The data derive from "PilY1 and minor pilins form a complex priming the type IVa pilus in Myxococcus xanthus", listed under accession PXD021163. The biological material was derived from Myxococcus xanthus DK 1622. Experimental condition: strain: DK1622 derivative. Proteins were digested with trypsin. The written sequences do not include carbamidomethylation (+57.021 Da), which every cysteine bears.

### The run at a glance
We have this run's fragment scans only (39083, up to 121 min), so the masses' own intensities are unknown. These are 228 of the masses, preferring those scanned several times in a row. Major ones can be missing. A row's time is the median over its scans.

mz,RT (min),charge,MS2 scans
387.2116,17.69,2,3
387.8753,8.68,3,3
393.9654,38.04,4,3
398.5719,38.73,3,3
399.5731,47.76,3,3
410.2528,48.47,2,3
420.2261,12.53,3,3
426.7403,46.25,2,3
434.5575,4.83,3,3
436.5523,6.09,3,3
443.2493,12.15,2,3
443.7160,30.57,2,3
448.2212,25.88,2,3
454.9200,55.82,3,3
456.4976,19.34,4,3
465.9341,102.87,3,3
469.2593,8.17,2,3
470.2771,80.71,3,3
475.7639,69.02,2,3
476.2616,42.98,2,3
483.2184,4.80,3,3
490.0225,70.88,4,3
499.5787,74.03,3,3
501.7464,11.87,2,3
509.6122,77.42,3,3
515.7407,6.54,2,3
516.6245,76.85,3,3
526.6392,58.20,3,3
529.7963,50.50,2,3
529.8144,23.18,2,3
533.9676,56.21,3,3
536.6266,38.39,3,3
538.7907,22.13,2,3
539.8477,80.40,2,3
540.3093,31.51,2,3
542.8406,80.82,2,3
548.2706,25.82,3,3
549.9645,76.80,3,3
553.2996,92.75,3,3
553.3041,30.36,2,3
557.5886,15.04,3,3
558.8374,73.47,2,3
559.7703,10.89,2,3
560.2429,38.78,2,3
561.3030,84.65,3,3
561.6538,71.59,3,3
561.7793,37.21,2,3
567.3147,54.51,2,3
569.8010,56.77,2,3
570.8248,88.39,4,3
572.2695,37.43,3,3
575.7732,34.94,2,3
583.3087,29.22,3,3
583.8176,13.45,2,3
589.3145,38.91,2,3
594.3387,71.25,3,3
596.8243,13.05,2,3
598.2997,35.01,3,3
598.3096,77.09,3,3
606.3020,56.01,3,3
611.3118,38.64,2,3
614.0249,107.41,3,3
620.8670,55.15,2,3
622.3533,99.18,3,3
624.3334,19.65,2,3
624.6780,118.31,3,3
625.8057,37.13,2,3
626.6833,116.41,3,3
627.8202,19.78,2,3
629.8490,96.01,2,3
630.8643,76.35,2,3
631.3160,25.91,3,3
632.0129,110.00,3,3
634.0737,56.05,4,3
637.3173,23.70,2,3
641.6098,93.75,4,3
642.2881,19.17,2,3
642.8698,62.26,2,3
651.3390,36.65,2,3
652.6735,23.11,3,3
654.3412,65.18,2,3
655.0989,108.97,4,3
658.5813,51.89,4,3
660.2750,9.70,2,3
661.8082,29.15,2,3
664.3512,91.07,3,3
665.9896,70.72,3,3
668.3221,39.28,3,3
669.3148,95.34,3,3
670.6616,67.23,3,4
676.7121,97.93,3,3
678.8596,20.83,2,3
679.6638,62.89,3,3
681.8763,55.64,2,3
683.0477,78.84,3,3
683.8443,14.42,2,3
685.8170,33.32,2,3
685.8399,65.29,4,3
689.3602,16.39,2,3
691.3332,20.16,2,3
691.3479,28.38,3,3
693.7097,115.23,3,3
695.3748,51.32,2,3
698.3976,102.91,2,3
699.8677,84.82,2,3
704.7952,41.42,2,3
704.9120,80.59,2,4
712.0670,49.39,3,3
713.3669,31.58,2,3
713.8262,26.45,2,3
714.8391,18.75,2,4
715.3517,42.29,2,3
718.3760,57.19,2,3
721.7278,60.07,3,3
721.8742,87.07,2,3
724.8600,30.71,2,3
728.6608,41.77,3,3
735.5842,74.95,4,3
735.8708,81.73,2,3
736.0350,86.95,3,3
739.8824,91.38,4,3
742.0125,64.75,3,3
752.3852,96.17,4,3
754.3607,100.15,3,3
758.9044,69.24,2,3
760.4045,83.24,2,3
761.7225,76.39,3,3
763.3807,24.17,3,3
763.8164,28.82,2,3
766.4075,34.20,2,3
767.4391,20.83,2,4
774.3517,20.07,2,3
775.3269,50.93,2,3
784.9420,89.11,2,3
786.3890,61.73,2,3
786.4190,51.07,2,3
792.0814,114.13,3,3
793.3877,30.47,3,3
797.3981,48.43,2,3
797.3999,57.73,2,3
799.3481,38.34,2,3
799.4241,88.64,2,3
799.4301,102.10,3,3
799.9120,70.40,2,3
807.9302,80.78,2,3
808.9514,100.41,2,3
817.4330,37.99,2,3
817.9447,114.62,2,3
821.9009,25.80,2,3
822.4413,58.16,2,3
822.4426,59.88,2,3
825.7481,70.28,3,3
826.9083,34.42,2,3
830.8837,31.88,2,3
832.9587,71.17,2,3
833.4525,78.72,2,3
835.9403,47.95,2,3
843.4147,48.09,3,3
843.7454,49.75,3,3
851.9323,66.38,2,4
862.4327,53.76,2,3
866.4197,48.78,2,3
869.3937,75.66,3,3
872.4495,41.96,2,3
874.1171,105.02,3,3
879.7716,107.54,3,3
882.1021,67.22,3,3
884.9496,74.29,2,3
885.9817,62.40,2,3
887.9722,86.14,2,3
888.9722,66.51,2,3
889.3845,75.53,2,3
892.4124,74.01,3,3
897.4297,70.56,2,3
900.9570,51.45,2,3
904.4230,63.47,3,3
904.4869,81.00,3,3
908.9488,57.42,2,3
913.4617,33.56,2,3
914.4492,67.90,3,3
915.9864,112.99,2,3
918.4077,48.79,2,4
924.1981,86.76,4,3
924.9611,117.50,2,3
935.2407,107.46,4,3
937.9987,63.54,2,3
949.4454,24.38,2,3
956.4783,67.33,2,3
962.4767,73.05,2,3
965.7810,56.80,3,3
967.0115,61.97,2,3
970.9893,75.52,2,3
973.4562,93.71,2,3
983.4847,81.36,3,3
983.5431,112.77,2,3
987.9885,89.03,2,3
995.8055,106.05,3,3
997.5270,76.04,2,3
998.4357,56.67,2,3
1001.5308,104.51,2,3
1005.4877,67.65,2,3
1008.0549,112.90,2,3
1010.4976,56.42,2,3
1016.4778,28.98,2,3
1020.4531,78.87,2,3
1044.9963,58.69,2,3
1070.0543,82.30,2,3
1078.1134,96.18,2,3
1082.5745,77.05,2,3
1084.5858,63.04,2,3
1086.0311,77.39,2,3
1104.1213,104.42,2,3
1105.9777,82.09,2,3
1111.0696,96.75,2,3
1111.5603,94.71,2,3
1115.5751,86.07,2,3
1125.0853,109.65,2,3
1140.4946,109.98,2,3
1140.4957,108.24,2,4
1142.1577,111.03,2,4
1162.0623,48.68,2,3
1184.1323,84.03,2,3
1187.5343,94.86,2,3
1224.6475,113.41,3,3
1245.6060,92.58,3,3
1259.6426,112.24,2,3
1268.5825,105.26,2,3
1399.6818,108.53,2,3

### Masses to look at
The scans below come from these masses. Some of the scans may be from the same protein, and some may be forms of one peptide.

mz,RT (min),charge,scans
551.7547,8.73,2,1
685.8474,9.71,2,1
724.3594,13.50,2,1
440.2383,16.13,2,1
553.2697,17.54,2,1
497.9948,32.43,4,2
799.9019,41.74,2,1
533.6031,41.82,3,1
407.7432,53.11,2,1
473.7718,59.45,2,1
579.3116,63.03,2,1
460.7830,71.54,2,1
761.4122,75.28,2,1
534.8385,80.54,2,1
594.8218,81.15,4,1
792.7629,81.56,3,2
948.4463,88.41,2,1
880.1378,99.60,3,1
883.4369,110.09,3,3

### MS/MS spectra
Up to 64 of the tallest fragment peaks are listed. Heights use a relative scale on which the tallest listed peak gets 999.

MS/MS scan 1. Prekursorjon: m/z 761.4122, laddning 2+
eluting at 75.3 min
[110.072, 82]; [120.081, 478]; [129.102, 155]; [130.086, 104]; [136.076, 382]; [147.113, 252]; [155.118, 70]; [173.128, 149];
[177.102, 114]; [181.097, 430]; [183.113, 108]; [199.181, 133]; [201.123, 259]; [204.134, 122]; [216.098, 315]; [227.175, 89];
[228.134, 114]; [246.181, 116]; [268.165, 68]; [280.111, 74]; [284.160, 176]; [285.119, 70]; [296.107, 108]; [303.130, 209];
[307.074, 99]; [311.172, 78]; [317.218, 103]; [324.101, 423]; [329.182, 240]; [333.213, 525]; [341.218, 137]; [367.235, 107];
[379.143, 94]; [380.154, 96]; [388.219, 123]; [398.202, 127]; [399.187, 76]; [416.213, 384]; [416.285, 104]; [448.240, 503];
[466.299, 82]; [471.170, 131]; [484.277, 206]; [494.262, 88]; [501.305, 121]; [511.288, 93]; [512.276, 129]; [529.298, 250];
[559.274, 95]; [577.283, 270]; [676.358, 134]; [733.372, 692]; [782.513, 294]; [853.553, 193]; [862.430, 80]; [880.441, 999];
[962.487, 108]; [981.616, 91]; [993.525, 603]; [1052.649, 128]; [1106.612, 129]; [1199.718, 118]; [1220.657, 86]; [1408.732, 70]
Hits:
1) NTSIVCAVTFAPIK as its M+1 isotope, 20%
2) IISSQFELGPFQR, 5%
3) anything else, 75%
The fragments do not clearly separate these candidates.
Assigned peaks (first sequence): 147.11 y1, 216.10 b2, 303.13 b3, 416.21 b4, 129.10 y1-H2O, 130.09 y1-NH3, 285.12 b3-H2O, 398.20 b4-H2O, 399.19 b4-NH3, 388.22 a4, 120.08 imm(F)

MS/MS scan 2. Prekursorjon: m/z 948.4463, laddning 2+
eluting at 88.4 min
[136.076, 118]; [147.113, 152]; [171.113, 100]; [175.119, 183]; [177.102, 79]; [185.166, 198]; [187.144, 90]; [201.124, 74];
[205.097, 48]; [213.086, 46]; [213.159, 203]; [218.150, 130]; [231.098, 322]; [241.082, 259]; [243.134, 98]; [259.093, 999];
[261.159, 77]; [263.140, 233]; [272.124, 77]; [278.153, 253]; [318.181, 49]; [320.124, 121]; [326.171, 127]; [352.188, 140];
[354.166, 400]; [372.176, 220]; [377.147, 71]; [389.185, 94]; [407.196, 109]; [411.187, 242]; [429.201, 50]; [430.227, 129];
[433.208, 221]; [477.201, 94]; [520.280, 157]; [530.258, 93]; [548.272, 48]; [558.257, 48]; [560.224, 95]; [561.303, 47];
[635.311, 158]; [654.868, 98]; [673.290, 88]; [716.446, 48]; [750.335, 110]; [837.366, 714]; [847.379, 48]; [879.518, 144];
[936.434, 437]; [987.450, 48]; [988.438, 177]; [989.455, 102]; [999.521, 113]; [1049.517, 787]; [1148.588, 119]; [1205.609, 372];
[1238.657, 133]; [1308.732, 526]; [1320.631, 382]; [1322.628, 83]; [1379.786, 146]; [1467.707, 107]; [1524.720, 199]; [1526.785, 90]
Hits:
1) EELGFDGVLVSDDLEMK, 90%
Source protein: Glycosyl hyrolase, family 3 (MXAN_6621, Q1CXY4)
Assigned peaks: 147.11 y1, 278.15 y2, 407.20 y3, 520.28 y4, 635.31 y5, 750.34 y6, 837.37 y7, 936.43 y8, 1049.52 y9, 1148.59 y10, 1205.61 y11, 1320.63 y12, 1467.71 y13, 1524.72 y14, 259.09 b2, 372.18 b3, 429.20 b4, 847.38 b8, 389.19 y3-H2O, 241.08 b2-H2O, 354.17 b3-H2O, 411.19 b4-H2O, 558.26 b5-H2O, 231.10 a2, 171.11 internal-LG, 177.10 internal-GF-CO, 185.17 internal-VL-CO, 205.10 internal-GF, 213.16 internal-VL, 243.13 internal-EL, 272.12 internal-DGV, 318.18 internal-LGF, 320.12 internal-GFD, 377.15 internal-GFDG, 433.21 internal-LGFD

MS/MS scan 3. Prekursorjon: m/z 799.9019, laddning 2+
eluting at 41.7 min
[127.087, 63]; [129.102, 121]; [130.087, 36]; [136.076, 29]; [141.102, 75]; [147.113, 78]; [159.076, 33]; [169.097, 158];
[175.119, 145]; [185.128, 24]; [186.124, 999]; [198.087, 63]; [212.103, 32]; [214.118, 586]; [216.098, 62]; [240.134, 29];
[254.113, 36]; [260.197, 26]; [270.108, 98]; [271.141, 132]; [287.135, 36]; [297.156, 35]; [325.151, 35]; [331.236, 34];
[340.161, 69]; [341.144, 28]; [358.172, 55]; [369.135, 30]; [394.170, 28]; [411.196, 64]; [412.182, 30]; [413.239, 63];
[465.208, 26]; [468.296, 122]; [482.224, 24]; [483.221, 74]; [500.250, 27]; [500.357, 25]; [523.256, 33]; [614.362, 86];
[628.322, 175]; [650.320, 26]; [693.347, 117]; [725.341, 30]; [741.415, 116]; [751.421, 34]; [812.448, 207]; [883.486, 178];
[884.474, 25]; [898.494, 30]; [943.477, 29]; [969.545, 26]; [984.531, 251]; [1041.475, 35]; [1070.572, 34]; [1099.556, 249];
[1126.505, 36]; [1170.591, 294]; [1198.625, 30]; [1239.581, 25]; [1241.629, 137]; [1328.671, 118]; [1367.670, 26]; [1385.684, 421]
Hits:
1) NVGSAADTAALCHALK, 99%
Source protein: Glycosyl hyrolase, family 3 (MXAN_6621, Q1CXY4)
Assigned peaks: 147.11 y1, 260.20 y2, 331.24 y3, 468.30 y4, 628.32 y5, 741.42 y6, 812.45 y7, 883.49 y8, 984.53 y9, 1099.56 y10, 1170.59 y11, 1241.63 y12, 1328.67 y13, 1385.68 y14, 693.35 y14(2+), 214.12 b2, 271.14 b3, 358.17 b4, 500.25 b6, 129.10 y1-H2O, 130.09 y1-NH3, 1367.67 y14-H2O, 254.11 b3-NH3, 340.16 b4-H2O, 341.14 b4-NH3, 411.20 b5-H2O, 412.18 b5-NH3, 483.22 b6-NH3, 186.12 a2, 159.08 internal-SA, 185.13 internal-AL, 198.09 internal-GSA-H2O, 216.10 internal-GSA, 287.14 internal-GSAA, 369.14 internal-CHA

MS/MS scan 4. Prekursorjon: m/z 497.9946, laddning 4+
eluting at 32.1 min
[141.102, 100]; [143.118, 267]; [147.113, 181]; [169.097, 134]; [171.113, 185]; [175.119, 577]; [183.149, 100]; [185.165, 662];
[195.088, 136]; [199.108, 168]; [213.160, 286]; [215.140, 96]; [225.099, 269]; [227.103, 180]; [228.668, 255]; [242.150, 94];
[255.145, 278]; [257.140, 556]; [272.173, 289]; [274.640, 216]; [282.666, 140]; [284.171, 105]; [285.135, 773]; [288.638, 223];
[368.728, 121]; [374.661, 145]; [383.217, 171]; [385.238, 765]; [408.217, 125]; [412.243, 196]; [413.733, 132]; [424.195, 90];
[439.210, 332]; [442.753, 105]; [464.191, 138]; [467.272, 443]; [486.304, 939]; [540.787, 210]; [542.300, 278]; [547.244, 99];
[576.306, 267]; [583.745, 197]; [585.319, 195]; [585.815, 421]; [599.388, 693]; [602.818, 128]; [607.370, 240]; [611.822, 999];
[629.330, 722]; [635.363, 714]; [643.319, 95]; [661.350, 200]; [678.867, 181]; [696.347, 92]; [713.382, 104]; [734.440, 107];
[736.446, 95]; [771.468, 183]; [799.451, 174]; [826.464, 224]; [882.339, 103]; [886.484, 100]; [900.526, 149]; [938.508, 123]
Hits:
1) HFPGHGDTTTDSHLTLPR, 99%
Source protein: Glycosyl hyrolase, family 3 (MXAN_6621, Q1CXY4)
Assigned peaks: 175.12 y1, 272.17 y2, 486.30 y4, 599.39 y5, 736.45 y6, 368.73 y6(2+), 412.24 y7(2+), 938.51 y8, 285.14 b2, 439.21 b4, 288.64 b5(2+), 374.66 b7(2+), 583.75 b11(2+), 255.15 y2-NH3, 257.14 a2, 464.19 internal-PGHGD

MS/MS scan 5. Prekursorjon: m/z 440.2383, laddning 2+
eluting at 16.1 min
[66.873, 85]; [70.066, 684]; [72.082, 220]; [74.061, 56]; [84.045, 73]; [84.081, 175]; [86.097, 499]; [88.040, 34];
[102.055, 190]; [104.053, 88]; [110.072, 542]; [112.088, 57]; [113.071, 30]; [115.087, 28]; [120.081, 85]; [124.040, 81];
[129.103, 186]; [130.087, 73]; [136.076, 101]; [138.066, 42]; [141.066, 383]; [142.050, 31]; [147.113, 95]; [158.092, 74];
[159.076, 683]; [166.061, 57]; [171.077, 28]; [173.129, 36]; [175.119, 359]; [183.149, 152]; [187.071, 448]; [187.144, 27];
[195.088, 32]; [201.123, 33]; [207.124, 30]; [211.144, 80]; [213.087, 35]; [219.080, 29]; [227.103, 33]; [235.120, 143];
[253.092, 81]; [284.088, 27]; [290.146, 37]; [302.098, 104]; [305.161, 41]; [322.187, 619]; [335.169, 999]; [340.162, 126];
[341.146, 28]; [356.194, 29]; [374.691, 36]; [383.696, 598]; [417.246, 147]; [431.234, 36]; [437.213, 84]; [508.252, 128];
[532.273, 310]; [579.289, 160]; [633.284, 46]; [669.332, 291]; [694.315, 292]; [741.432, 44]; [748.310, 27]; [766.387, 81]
Hits:
1) LPHDLER, 99%
Source protein: Glycosyl hyrolase, family 3 (MXAN_6621, Q1CXY4)
Assigned peaks: 175.12 y1, 417.25 y3, 532.27 y4, 669.33 y5, 335.17 y5(2+), 766.39 y6, 383.70 y6(2+), 211.14 b2, 158.09 y1-NH3, 374.69 y6-H2O(2+), 183.15 a2, 431.23 parent-H2O(2+), 207.12 internal-PH-CO, 235.12 internal-PH, 253.09 internal-HD, 70.07 imm(P), 84.05 imm(E-H2O), 86.10 imm(L/I), 88.04 imm(D), 102.06 imm(E), 110.07 imm(H), 112.09 imm(R-NH3)

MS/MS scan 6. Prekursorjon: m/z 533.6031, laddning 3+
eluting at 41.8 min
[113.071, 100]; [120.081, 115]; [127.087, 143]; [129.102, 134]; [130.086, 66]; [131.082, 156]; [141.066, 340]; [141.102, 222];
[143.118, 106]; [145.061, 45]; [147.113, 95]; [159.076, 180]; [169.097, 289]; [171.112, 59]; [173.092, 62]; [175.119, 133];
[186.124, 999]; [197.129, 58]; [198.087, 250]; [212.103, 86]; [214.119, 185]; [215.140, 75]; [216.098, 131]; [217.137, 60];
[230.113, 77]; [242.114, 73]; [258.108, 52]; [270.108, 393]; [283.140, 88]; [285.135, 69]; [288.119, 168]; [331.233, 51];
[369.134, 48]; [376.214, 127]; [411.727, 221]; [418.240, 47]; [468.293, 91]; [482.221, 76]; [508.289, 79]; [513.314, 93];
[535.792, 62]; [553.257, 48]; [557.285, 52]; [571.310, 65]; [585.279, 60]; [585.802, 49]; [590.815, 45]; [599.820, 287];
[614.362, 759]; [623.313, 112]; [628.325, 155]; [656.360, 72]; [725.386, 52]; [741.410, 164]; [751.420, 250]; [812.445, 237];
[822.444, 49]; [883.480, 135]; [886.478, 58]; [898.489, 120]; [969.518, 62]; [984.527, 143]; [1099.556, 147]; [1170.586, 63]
Same neutral mass as scan 3, at another charge and at about the same time. The peaks in common include scan 3's y4, y5, y6, y7, y8, y9, y10 and y11.
Hits:
1) NVGSAADTAALCHALK, 99%
Source protein: Glycosyl hyrolase, family 3 (MXAN_6621, Q1CXY4)
Assigned peaks: 147.11 y1, 331.23 y3, 468.29 y4, 628.33 y5, 741.41 y6, 812.45 y7, 883.48 y8, 984.53 y9, 1099.56 y10, 1170.59 y11, 585.80 y11(2+), 214.12 b2, 129.10 y1-H2O, 130.09 y1-NH3, 186.12 a2, 198.09 internal-GSA-H2O, 212.10 internal-SAA-H2O, 216.10 internal-GSA, 230.11 internal-SAA, 258.11 internal-AAD, 369.13 internal-CHA, 482.22 internal-ALCH
Looks chimeric with: GTELGATAFHPVATAR/3 at m/z 533.62, with 159.08 b2, 175.12 y1, 288.12 b3, 418.24 y4, 614.36 y6, 751.42 y7, 898.49 y8

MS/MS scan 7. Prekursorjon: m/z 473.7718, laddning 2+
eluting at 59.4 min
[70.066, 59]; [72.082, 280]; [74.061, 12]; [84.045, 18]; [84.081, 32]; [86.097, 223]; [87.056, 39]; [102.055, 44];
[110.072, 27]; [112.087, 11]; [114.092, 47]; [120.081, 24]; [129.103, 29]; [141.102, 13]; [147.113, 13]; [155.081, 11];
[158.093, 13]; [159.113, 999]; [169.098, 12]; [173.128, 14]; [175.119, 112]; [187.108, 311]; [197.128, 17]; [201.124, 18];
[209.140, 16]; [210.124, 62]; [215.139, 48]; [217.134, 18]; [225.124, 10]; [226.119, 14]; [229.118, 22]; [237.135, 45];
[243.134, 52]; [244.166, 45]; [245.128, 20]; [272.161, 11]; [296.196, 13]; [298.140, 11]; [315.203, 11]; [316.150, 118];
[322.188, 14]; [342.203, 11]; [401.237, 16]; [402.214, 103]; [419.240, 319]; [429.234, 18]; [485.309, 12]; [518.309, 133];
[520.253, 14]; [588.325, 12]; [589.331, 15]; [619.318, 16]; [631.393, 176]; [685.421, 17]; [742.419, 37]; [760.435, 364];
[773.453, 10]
Hits:
1) SVELVPFR, 99%
Source protein: Glycosyl hyrolase, family 3 (MXAN_6621, Q1CXY4)
Assigned peaks: 175.12 y1, 322.19 y2, 419.24 y3, 518.31 y4, 631.39 y5, 760.44 y6, 187.11 b2, 316.15 b3, 429.23 b4, 158.09 y1-NH3, 402.21 y3-NH3, 742.42 y6-H2O, 169.10 b2-H2O, 298.14 b3-H2O, 159.11 a2, 401.24 a4, 197.13 internal-VP, 201.12 internal-VE-CO, 215.14 internal-EL-CO, 217.13 internal-PF-CO, 225.12 internal-EL-H2O, 229.12 internal-VE, 243.13 internal-EL, 245.13 internal-PF, 342.20 internal-VEL, 70.07 imm(P), 72.08 imm(V), 84.05 imm(E-H2O), 86.10 imm(L/I), 102.06 imm(E), 112.09 imm(R-NH3), 120.08 imm(F)

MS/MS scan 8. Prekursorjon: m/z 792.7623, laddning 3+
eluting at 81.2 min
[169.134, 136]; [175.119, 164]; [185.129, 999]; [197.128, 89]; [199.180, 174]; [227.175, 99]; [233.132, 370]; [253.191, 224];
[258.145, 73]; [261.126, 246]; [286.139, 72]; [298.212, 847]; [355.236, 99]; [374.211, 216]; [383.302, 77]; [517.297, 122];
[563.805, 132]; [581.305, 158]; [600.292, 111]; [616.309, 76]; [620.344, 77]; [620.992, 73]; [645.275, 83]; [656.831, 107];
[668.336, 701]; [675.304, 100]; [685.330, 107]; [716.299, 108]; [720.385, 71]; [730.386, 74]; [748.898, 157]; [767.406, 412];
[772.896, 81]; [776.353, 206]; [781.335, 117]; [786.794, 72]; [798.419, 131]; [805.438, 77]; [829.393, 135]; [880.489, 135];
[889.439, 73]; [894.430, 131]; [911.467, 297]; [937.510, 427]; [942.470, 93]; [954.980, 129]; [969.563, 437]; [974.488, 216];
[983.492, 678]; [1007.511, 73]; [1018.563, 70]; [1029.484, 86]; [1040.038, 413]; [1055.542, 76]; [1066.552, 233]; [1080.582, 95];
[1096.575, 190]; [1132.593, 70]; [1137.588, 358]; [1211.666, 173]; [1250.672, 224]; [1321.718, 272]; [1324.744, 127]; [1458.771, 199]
Hits:
1) LALLGSPEHHALAEGLVSTFTGR, 99%
Source protein: Glycosyl hyrolase, family 3 (MXAN_6621, Q1CXY4)
Assigned peaks: 175.12 y1, 581.31 y5, 668.34 y6, 767.41 y7, 880.49 y8, 937.51 y9, 1066.55 y10, 1137.59 y11, 1250.67 y12, 1321.72 y13, 1458.77 y14, 798.42 y15(2+), 911.47 y17(2+), 954.98 y18(2+), 983.49 y19(2+), 1040.04 y20(2+), 1096.58 y21(2+), 185.13 b2, 298.21 b3, 563.81 b11(2+), 620.34 b12(2+), 720.39 b14(2+), 748.90 b15(2+), 805.44 b16(2+), 974.49 y19-H2O(2+), 199.18 internal-LL-CO, 227.18 internal-LL, 258.15 internal-LGS, 355.24 internal-ALLG

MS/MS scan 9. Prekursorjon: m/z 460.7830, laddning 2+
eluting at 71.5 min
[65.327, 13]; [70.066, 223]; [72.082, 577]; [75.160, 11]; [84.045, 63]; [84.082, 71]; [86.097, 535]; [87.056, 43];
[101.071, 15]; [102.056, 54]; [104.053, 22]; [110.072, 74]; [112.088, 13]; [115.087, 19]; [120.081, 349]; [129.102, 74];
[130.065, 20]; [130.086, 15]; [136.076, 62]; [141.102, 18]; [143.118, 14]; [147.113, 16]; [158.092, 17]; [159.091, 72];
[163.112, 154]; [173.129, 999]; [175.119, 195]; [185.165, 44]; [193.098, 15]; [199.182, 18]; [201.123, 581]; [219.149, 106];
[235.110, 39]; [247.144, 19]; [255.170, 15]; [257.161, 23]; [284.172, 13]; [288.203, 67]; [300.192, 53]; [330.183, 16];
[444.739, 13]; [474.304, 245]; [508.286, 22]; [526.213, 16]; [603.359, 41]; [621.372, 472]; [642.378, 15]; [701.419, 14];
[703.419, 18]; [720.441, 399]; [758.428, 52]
Hits:
1) SLVFSLVR, 95%
Source protein: RNA polymerase sigma-70 factor, ECF subfamily (MXAN_2395, Q1D9Q8)
Assigned peaks: 175.12 y1, 474.30 y4, 621.37 y5, 720.44 y6, 201.12 b2, 300.19 b3, 158.09 y1-NH3, 257.16 y2-NH3, 603.36 y5-H2O, 703.42 y6-NH3, 173.13 a2, 219.15 internal-VF-CO, 235.11 internal-FS, 247.14 internal-VF, 72.08 imm(V), 86.10 imm(L/I), 112.09 imm(R-NH3), 120.08 imm(F)

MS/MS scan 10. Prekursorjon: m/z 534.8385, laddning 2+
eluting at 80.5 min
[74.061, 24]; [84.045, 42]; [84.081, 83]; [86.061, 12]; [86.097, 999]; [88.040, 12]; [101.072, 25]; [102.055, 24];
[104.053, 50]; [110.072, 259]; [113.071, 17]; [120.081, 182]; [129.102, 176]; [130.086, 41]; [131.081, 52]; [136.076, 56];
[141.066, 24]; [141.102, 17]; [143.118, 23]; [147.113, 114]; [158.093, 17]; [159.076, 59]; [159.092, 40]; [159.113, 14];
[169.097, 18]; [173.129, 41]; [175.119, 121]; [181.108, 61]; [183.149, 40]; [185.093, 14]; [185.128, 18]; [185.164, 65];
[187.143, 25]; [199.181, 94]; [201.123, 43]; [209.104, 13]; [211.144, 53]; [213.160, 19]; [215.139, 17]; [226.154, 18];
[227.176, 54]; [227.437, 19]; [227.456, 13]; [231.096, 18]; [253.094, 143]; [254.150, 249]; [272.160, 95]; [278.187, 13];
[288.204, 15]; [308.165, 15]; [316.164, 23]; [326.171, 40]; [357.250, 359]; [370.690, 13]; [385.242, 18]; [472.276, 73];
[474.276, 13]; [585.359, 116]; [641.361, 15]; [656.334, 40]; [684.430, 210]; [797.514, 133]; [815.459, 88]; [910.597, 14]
Hits:
1) GTLLVLDPLK, 99%
Source protein: Outer membrane lipoprotein carrier protein LolA (lolA, Q1DC93)
Assigned peaks: 147.11 y1, 357.25 y3, 472.28 y4, 585.36 y5, 684.43 y6, 797.51 y7, 910.60 y8, 159.08 b2, 272.16 b3, 385.24 b4, 129.10 y1-H2O, 130.09 y1-NH3, 141.07 b2-H2O, 254.15 b3-H2O, 131.08 a2, 183.15 internal-PL-CO, 185.16 internal-LV-CO, 187.14 internal-TL-CO, 199.18 internal-LL-CO, 211.14 internal-PL, 213.16 internal-LV, 215.14 internal-TL, 227.18 internal-LL, 326.17 internal-LDP, 74.06 imm(T), 84.08 imm(K-NH3), 86.10 imm(L/I), 88.04 imm(D)

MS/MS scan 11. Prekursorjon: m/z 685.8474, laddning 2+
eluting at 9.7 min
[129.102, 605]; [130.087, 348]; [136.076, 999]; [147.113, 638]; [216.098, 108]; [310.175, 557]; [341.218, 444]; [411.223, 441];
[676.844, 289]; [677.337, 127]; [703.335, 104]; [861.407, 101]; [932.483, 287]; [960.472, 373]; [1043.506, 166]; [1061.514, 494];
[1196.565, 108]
Hits:
1) RTQTSEGTVTYK, 90%
Source protein: Outer membrane lipoprotein carrier protein LolA (lolA, Q1DC93)
Assigned peaks: 147.11 y1, 310.18 y2, 411.22 y3, 703.34 b6, 861.41 b8, 960.47 b9, 1061.51 b10, 129.10 y1-H2O, 130.09 y1-NH3, 1196.57 y11-H2O, 1043.51 b10-H2O, 932.48 a9, 676.84 parent-H2O(2+), 677.34 parent-NH3(2+), 136.08 imm(Y)

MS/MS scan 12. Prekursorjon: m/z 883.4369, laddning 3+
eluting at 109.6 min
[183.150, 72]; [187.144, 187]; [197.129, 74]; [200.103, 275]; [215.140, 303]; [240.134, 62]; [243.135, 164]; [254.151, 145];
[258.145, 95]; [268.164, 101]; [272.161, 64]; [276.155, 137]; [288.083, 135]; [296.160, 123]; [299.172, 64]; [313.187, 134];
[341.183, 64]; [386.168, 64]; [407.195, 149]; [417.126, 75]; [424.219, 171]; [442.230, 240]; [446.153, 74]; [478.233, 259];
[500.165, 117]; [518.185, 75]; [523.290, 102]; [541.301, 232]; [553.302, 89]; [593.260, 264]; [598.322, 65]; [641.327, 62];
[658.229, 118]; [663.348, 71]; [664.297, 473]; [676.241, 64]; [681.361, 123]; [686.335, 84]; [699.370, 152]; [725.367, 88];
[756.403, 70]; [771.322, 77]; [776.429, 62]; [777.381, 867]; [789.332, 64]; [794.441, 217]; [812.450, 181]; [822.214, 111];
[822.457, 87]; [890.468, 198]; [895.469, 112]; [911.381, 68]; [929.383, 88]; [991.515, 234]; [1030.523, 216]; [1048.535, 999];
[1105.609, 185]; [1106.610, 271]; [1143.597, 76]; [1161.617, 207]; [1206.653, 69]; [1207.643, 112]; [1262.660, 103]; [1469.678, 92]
Hits: none found

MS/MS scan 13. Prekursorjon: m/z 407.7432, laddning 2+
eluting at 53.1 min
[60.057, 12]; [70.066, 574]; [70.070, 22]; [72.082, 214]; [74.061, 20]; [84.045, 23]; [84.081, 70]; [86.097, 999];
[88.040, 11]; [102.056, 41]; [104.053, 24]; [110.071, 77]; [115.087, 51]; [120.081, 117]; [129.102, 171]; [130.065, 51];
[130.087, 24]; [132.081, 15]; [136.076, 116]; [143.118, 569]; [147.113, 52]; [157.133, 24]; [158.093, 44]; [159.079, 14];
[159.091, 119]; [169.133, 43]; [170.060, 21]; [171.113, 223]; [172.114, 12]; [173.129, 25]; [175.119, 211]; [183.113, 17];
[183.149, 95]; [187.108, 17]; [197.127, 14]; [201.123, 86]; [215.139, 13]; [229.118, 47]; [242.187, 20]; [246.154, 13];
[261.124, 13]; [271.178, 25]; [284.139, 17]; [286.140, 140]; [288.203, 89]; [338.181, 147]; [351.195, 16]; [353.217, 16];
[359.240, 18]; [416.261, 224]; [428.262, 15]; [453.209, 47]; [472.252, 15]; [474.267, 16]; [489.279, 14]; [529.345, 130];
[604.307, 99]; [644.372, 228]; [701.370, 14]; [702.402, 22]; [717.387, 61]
Hits:
1) GLDLGALR, 99%
Source protein: histidine kinase (MXAN_6951, Q1CX07)
Assigned peaks: 175.12 y1, 288.20 y2, 359.24 y3, 416.26 y4, 529.35 y5, 644.37 y6, 171.11 b2, 286.14 b3, 158.09 y1-NH3, 271.18 y2-NH3, 143.12 a2, 201.12 internal-LD-CO, 229.12 internal-LD, 86.10 imm(L/I), 88.04 imm(D), 172.11 b2 13C

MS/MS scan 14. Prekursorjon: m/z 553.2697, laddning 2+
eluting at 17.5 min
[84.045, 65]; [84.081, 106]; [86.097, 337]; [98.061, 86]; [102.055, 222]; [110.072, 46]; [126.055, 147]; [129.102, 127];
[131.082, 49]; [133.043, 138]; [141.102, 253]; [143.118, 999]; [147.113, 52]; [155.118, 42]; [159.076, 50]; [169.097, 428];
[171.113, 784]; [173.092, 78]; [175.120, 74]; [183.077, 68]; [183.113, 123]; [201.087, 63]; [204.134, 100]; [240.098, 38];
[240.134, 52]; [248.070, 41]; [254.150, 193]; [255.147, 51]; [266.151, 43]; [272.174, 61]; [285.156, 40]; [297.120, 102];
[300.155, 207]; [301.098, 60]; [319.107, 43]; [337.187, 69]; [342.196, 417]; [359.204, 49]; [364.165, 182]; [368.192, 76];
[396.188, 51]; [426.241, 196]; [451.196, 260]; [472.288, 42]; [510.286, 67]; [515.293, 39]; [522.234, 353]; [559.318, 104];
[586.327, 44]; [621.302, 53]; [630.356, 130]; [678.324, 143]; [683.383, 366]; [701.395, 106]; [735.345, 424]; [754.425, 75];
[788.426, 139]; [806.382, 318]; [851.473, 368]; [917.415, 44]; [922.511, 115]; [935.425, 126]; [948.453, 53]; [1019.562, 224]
Hits:
1) GLEAGGVASCGK, 99%
Source protein: Glycosyl hyrolase, family 3 (MXAN_6621, Q1CXY4)
Assigned peaks: 147.11 y1, 204.13 y2, 364.17 y3, 451.20 y4, 522.23 y5, 621.30 y6, 678.32 y7, 735.35 y8, 806.38 y9, 935.43 y10, 171.11 b2, 300.16 b3, 129.10 y1-H2O, 917.42 y10-H2O, 143.12 a2, 131.08 internal-AS-CO, 159.08 internal-AS, 173.09 internal-EA-CO, 183.08 internal-EA-H2O, 201.09 internal-EA, 248.07 internal-SC, 285.16 internal-AGGV, 301.10 internal-ASC-H2O, 319.11 internal-ASC, 84.05 imm(E-H2O), 84.08 imm(K-NH3), 86.10 imm(L/I), 102.06 imm(E), 133.04 imm(C(cam))

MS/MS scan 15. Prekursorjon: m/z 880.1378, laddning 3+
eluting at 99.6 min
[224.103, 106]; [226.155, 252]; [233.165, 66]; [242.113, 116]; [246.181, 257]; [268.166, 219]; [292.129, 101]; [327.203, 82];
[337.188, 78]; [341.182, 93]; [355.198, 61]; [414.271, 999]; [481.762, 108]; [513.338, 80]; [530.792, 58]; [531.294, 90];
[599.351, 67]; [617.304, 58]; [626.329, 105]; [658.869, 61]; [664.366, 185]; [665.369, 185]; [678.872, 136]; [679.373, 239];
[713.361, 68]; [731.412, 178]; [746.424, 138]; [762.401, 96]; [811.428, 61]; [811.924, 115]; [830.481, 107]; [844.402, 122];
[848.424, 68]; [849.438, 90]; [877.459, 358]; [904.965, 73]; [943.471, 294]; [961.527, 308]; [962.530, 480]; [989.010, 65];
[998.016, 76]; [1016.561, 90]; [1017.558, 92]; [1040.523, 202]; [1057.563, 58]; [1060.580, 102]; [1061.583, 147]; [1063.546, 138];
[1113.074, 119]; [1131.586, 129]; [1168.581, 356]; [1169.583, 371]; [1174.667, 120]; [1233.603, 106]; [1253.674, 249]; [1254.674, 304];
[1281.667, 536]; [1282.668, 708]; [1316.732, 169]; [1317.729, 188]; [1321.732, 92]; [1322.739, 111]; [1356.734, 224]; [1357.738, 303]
Hits: no reliable match

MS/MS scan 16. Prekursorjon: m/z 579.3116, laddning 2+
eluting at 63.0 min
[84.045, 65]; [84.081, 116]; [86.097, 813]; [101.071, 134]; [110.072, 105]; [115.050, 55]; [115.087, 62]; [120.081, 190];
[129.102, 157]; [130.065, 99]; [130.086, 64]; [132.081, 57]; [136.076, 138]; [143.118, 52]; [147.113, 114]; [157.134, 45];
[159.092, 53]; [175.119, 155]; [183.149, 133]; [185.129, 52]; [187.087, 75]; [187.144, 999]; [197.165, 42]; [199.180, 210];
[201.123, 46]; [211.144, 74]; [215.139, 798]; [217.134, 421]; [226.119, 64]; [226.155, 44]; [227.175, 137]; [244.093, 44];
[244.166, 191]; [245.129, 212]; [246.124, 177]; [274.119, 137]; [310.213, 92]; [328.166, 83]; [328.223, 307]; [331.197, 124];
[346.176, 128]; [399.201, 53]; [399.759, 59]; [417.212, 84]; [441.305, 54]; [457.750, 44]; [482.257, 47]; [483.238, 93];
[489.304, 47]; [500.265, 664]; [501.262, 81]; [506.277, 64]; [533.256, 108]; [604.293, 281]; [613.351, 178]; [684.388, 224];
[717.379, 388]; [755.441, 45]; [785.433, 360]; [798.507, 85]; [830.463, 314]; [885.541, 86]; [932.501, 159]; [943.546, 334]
Hits:
1) GAPFTALPPMR, 99%
Source protein: Glycosyl hyrolase, family 3 (MXAN_6621, Q1CXY4)
Assigned peaks: 175.12 y1, 500.27 y4, 613.35 y5, 684.39 y6, 785.43 y7, 932.50 y8, 226.12 b3, 482.26 y4-H2O, 483.24 y4-NH3, 457.75 y8-H2O(2+), 506.28 y9-H2O(2+), 101.07 a2, 328.17 internal-PFT-H2O, 346.18 internal-PFT, 417.21 internal-APFT, 86.10 imm(L/I), 120.08 imm(F)
Looks chimeric with: TLLLLASDSPK/2 at m/z 579.34, with 147.11 y1, 215.14 b2, 244.17 y2, 328.22 b3, 331.20 y3, 441.31 b4, 533.26 y5, 604.29 y6, 717.38 y7, 830.46 y8, 943.55 y9

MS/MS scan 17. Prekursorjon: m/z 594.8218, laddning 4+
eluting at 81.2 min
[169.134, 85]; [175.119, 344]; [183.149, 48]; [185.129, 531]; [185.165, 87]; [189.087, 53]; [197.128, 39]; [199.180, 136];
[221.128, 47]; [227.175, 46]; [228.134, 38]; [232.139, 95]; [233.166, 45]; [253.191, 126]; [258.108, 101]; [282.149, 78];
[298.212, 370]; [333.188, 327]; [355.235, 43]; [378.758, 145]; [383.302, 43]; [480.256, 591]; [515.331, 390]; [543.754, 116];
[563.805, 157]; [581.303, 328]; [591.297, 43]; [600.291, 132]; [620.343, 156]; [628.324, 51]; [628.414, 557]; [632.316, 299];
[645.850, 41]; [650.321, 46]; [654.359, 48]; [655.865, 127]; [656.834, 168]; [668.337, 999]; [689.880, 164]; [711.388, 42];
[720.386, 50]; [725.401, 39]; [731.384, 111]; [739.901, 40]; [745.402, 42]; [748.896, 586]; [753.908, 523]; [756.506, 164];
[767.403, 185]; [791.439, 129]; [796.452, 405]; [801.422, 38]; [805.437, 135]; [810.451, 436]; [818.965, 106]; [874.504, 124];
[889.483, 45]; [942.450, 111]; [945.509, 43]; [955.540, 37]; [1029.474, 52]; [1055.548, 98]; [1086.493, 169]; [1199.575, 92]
The same neutral mass as scan 8, in a different charge state and at about the same time. The peaks in common include scan 8's b12(2+), b14(2+), b15(2+), b16(2+), y1, y5, y6 and y7.
Hits:
1) LALLGSPEHHALAEGLVSTFTGR, 99%
Source protein: Glycosyl hyrolase, family 3 (MXAN_6621, Q1CXY4)
Assigned peaks: 175.12 y1, 232.14 y2, 333.19 y3, 480.26 y4, 581.30 y5, 668.34 y6, 767.40 y7, 731.38 y21(3+), 185.13 b2, 298.21 b3, 563.81 b11(2+), 620.34 b12(2+), 655.87 b13(2+), 720.39 b14(2+), 748.90 b15(2+), 805.44 b16(2+), 282.15 y5-H2O(2+), 650.32 y6-H2O, 889.48 b18-H2O(2+), 189.09 internal-ST, 199.18 internal-LL-CO, 227.18 internal-LL, 258.11 internal-AEG, 355.24 internal-ALLG

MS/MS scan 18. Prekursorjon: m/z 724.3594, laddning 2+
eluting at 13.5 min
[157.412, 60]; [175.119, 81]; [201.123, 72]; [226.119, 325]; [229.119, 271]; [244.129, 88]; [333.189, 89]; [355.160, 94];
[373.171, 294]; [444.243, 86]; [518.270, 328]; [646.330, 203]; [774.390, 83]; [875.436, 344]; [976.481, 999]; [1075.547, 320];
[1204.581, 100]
Hits:
1) GSVEVTTQQGQGTR, 99%
Source protein: histidine kinase (MXAN_6951, Q1CX07)
Assigned peaks: 175.12 y1, 333.19 y3, 518.27 y5, 646.33 y6, 774.39 y7, 875.44 y8, 976.48 y9, 1075.55 y10, 1204.58 y11, 244.13 b3, 373.17 b4, 226.12 b3-H2O, 355.16 b4-H2O, 201.12 internal-VT, 229.12 internal-VE

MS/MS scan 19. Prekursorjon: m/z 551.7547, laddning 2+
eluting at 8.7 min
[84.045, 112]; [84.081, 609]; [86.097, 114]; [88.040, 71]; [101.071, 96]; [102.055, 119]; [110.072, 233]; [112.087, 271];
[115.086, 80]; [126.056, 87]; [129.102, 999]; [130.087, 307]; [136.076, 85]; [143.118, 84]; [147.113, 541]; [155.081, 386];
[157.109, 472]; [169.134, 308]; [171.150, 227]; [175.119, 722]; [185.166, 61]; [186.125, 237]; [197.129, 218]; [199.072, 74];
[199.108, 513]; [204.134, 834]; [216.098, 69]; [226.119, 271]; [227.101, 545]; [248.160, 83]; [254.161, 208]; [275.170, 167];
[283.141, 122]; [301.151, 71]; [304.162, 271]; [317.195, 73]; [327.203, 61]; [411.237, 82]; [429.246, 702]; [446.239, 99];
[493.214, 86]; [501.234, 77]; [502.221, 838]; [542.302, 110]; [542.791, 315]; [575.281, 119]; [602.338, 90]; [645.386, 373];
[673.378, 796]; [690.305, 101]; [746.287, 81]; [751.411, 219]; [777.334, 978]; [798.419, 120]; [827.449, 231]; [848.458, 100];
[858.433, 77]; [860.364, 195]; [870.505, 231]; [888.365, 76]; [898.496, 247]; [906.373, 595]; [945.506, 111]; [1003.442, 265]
Hits:
1) VPESDEEAAR, 99%
Source protein: histidine kinase (MXAN_6951, Q1CX07)
Assigned peaks: 175.12 y1, 317.20 y3, 446.24 y4, 575.28 y5, 690.31 y6, 777.33 y7, 906.37 y8, 1003.44 y9, 502.22 y9(2+), 197.13 b2, 157.11 y1-H2O, 888.37 y8-H2O, 493.21 y9-H2O(2+), 169.13 a2, 84.05 imm(E-H2O), 88.04 imm(D), 102.06 imm(E), 112.09 imm(R-NH3)
Looks chimeric with: RPPPPGAPGAGK/2 at m/z 551.31, with 147.11 y1, 204.13 y2, 254.16 b2, 275.17 y3, 429.25 y5, 602.34 b6, 673.38 b7, 751.41 y9, 827.45 b9, 898.50 b10

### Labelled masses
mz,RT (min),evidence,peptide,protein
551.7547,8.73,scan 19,VPESDEEAAR,histidine kinase (Q1CX07)
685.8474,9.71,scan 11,RTQTSEGTVTYK,lolA
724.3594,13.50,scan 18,GSVEVTTQQGQGTR,histidine kinase (Q1CX07)
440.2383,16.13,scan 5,LPHDLER,"Glycosyl hyrolase, family 3 (Q1CXY4)"
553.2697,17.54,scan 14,GLEAGGVASCGK,"Glycosyl hyrolase, family 3 (Q1CXY4)"
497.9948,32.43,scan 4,HFPGHGDTTTDSHLTLPR,"Glycosyl hyrolase, family 3 (Q1CXY4)"
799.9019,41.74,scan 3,NVGSAADTAALCHALK,"Glycosyl hyrolase, family 3 (Q1CXY4)"
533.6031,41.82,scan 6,NVGSAADTAALCHALK,"Glycosyl hyrolase, family 3 (Q1CXY4)"
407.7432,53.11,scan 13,GLDLGALR,histidine kinase (Q1CX07)
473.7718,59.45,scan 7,SVELVPFR,"Glycosyl hyrolase, family 3 (Q1CXY4)"
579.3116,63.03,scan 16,GAPFTALPPMR,"Glycosyl hyrolase, family 3 (Q1CXY4)"
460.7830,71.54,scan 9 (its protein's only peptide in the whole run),SLVFSLVR,"RNA polymerase sigma-70 factor, ECF subfamily (Q1D9Q8) (rests on one peptide)"
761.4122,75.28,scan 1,NTSIVCAVTFAPIK as its M+1 isotope (only a guess),-
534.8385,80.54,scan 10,GTLLVLDPLK,lolA
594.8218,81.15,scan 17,LALLGSPEHHALAEGLVSTFTGR,"Glycosyl hyrolase, family 3 (Q1CXY4)"
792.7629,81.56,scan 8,LALLGSPEHHALAEGLVSTFTGR,"Glycosyl hyrolase, family 3 (Q1CXY4)"
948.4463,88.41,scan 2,EELGFDGVLVSDDLEMK,"Glycosyl hyrolase, family 3 (Q1CXY4)"
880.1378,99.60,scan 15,unassigned,-
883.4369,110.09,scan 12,unassigned,-

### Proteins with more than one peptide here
- Scans 2, 3, 4, 5, 6, 7, 8, 14, 16 and 17: 8 peptides of Glycosyl hyrolase, family 3 (MXAN_6621, Q1CXY4). These scans cover residues 45-60, 83-93, 161-197, 200-207, 246-262 and 337-359 of its 369 residues.
- Scans 10 and 11: 2 peptides of Outer membrane lipoprotein carrier protein LolA (lolA, Q1DC93). These scans cover residues 57-68 and 141-150 of its 219 residues.
- Scans 13, 18 and 19: 3 peptides of histidine kinase (MXAN_6951, Q1CX07). These scans cover residues 373-380, 390-399 and 434-447 of its 726 residues.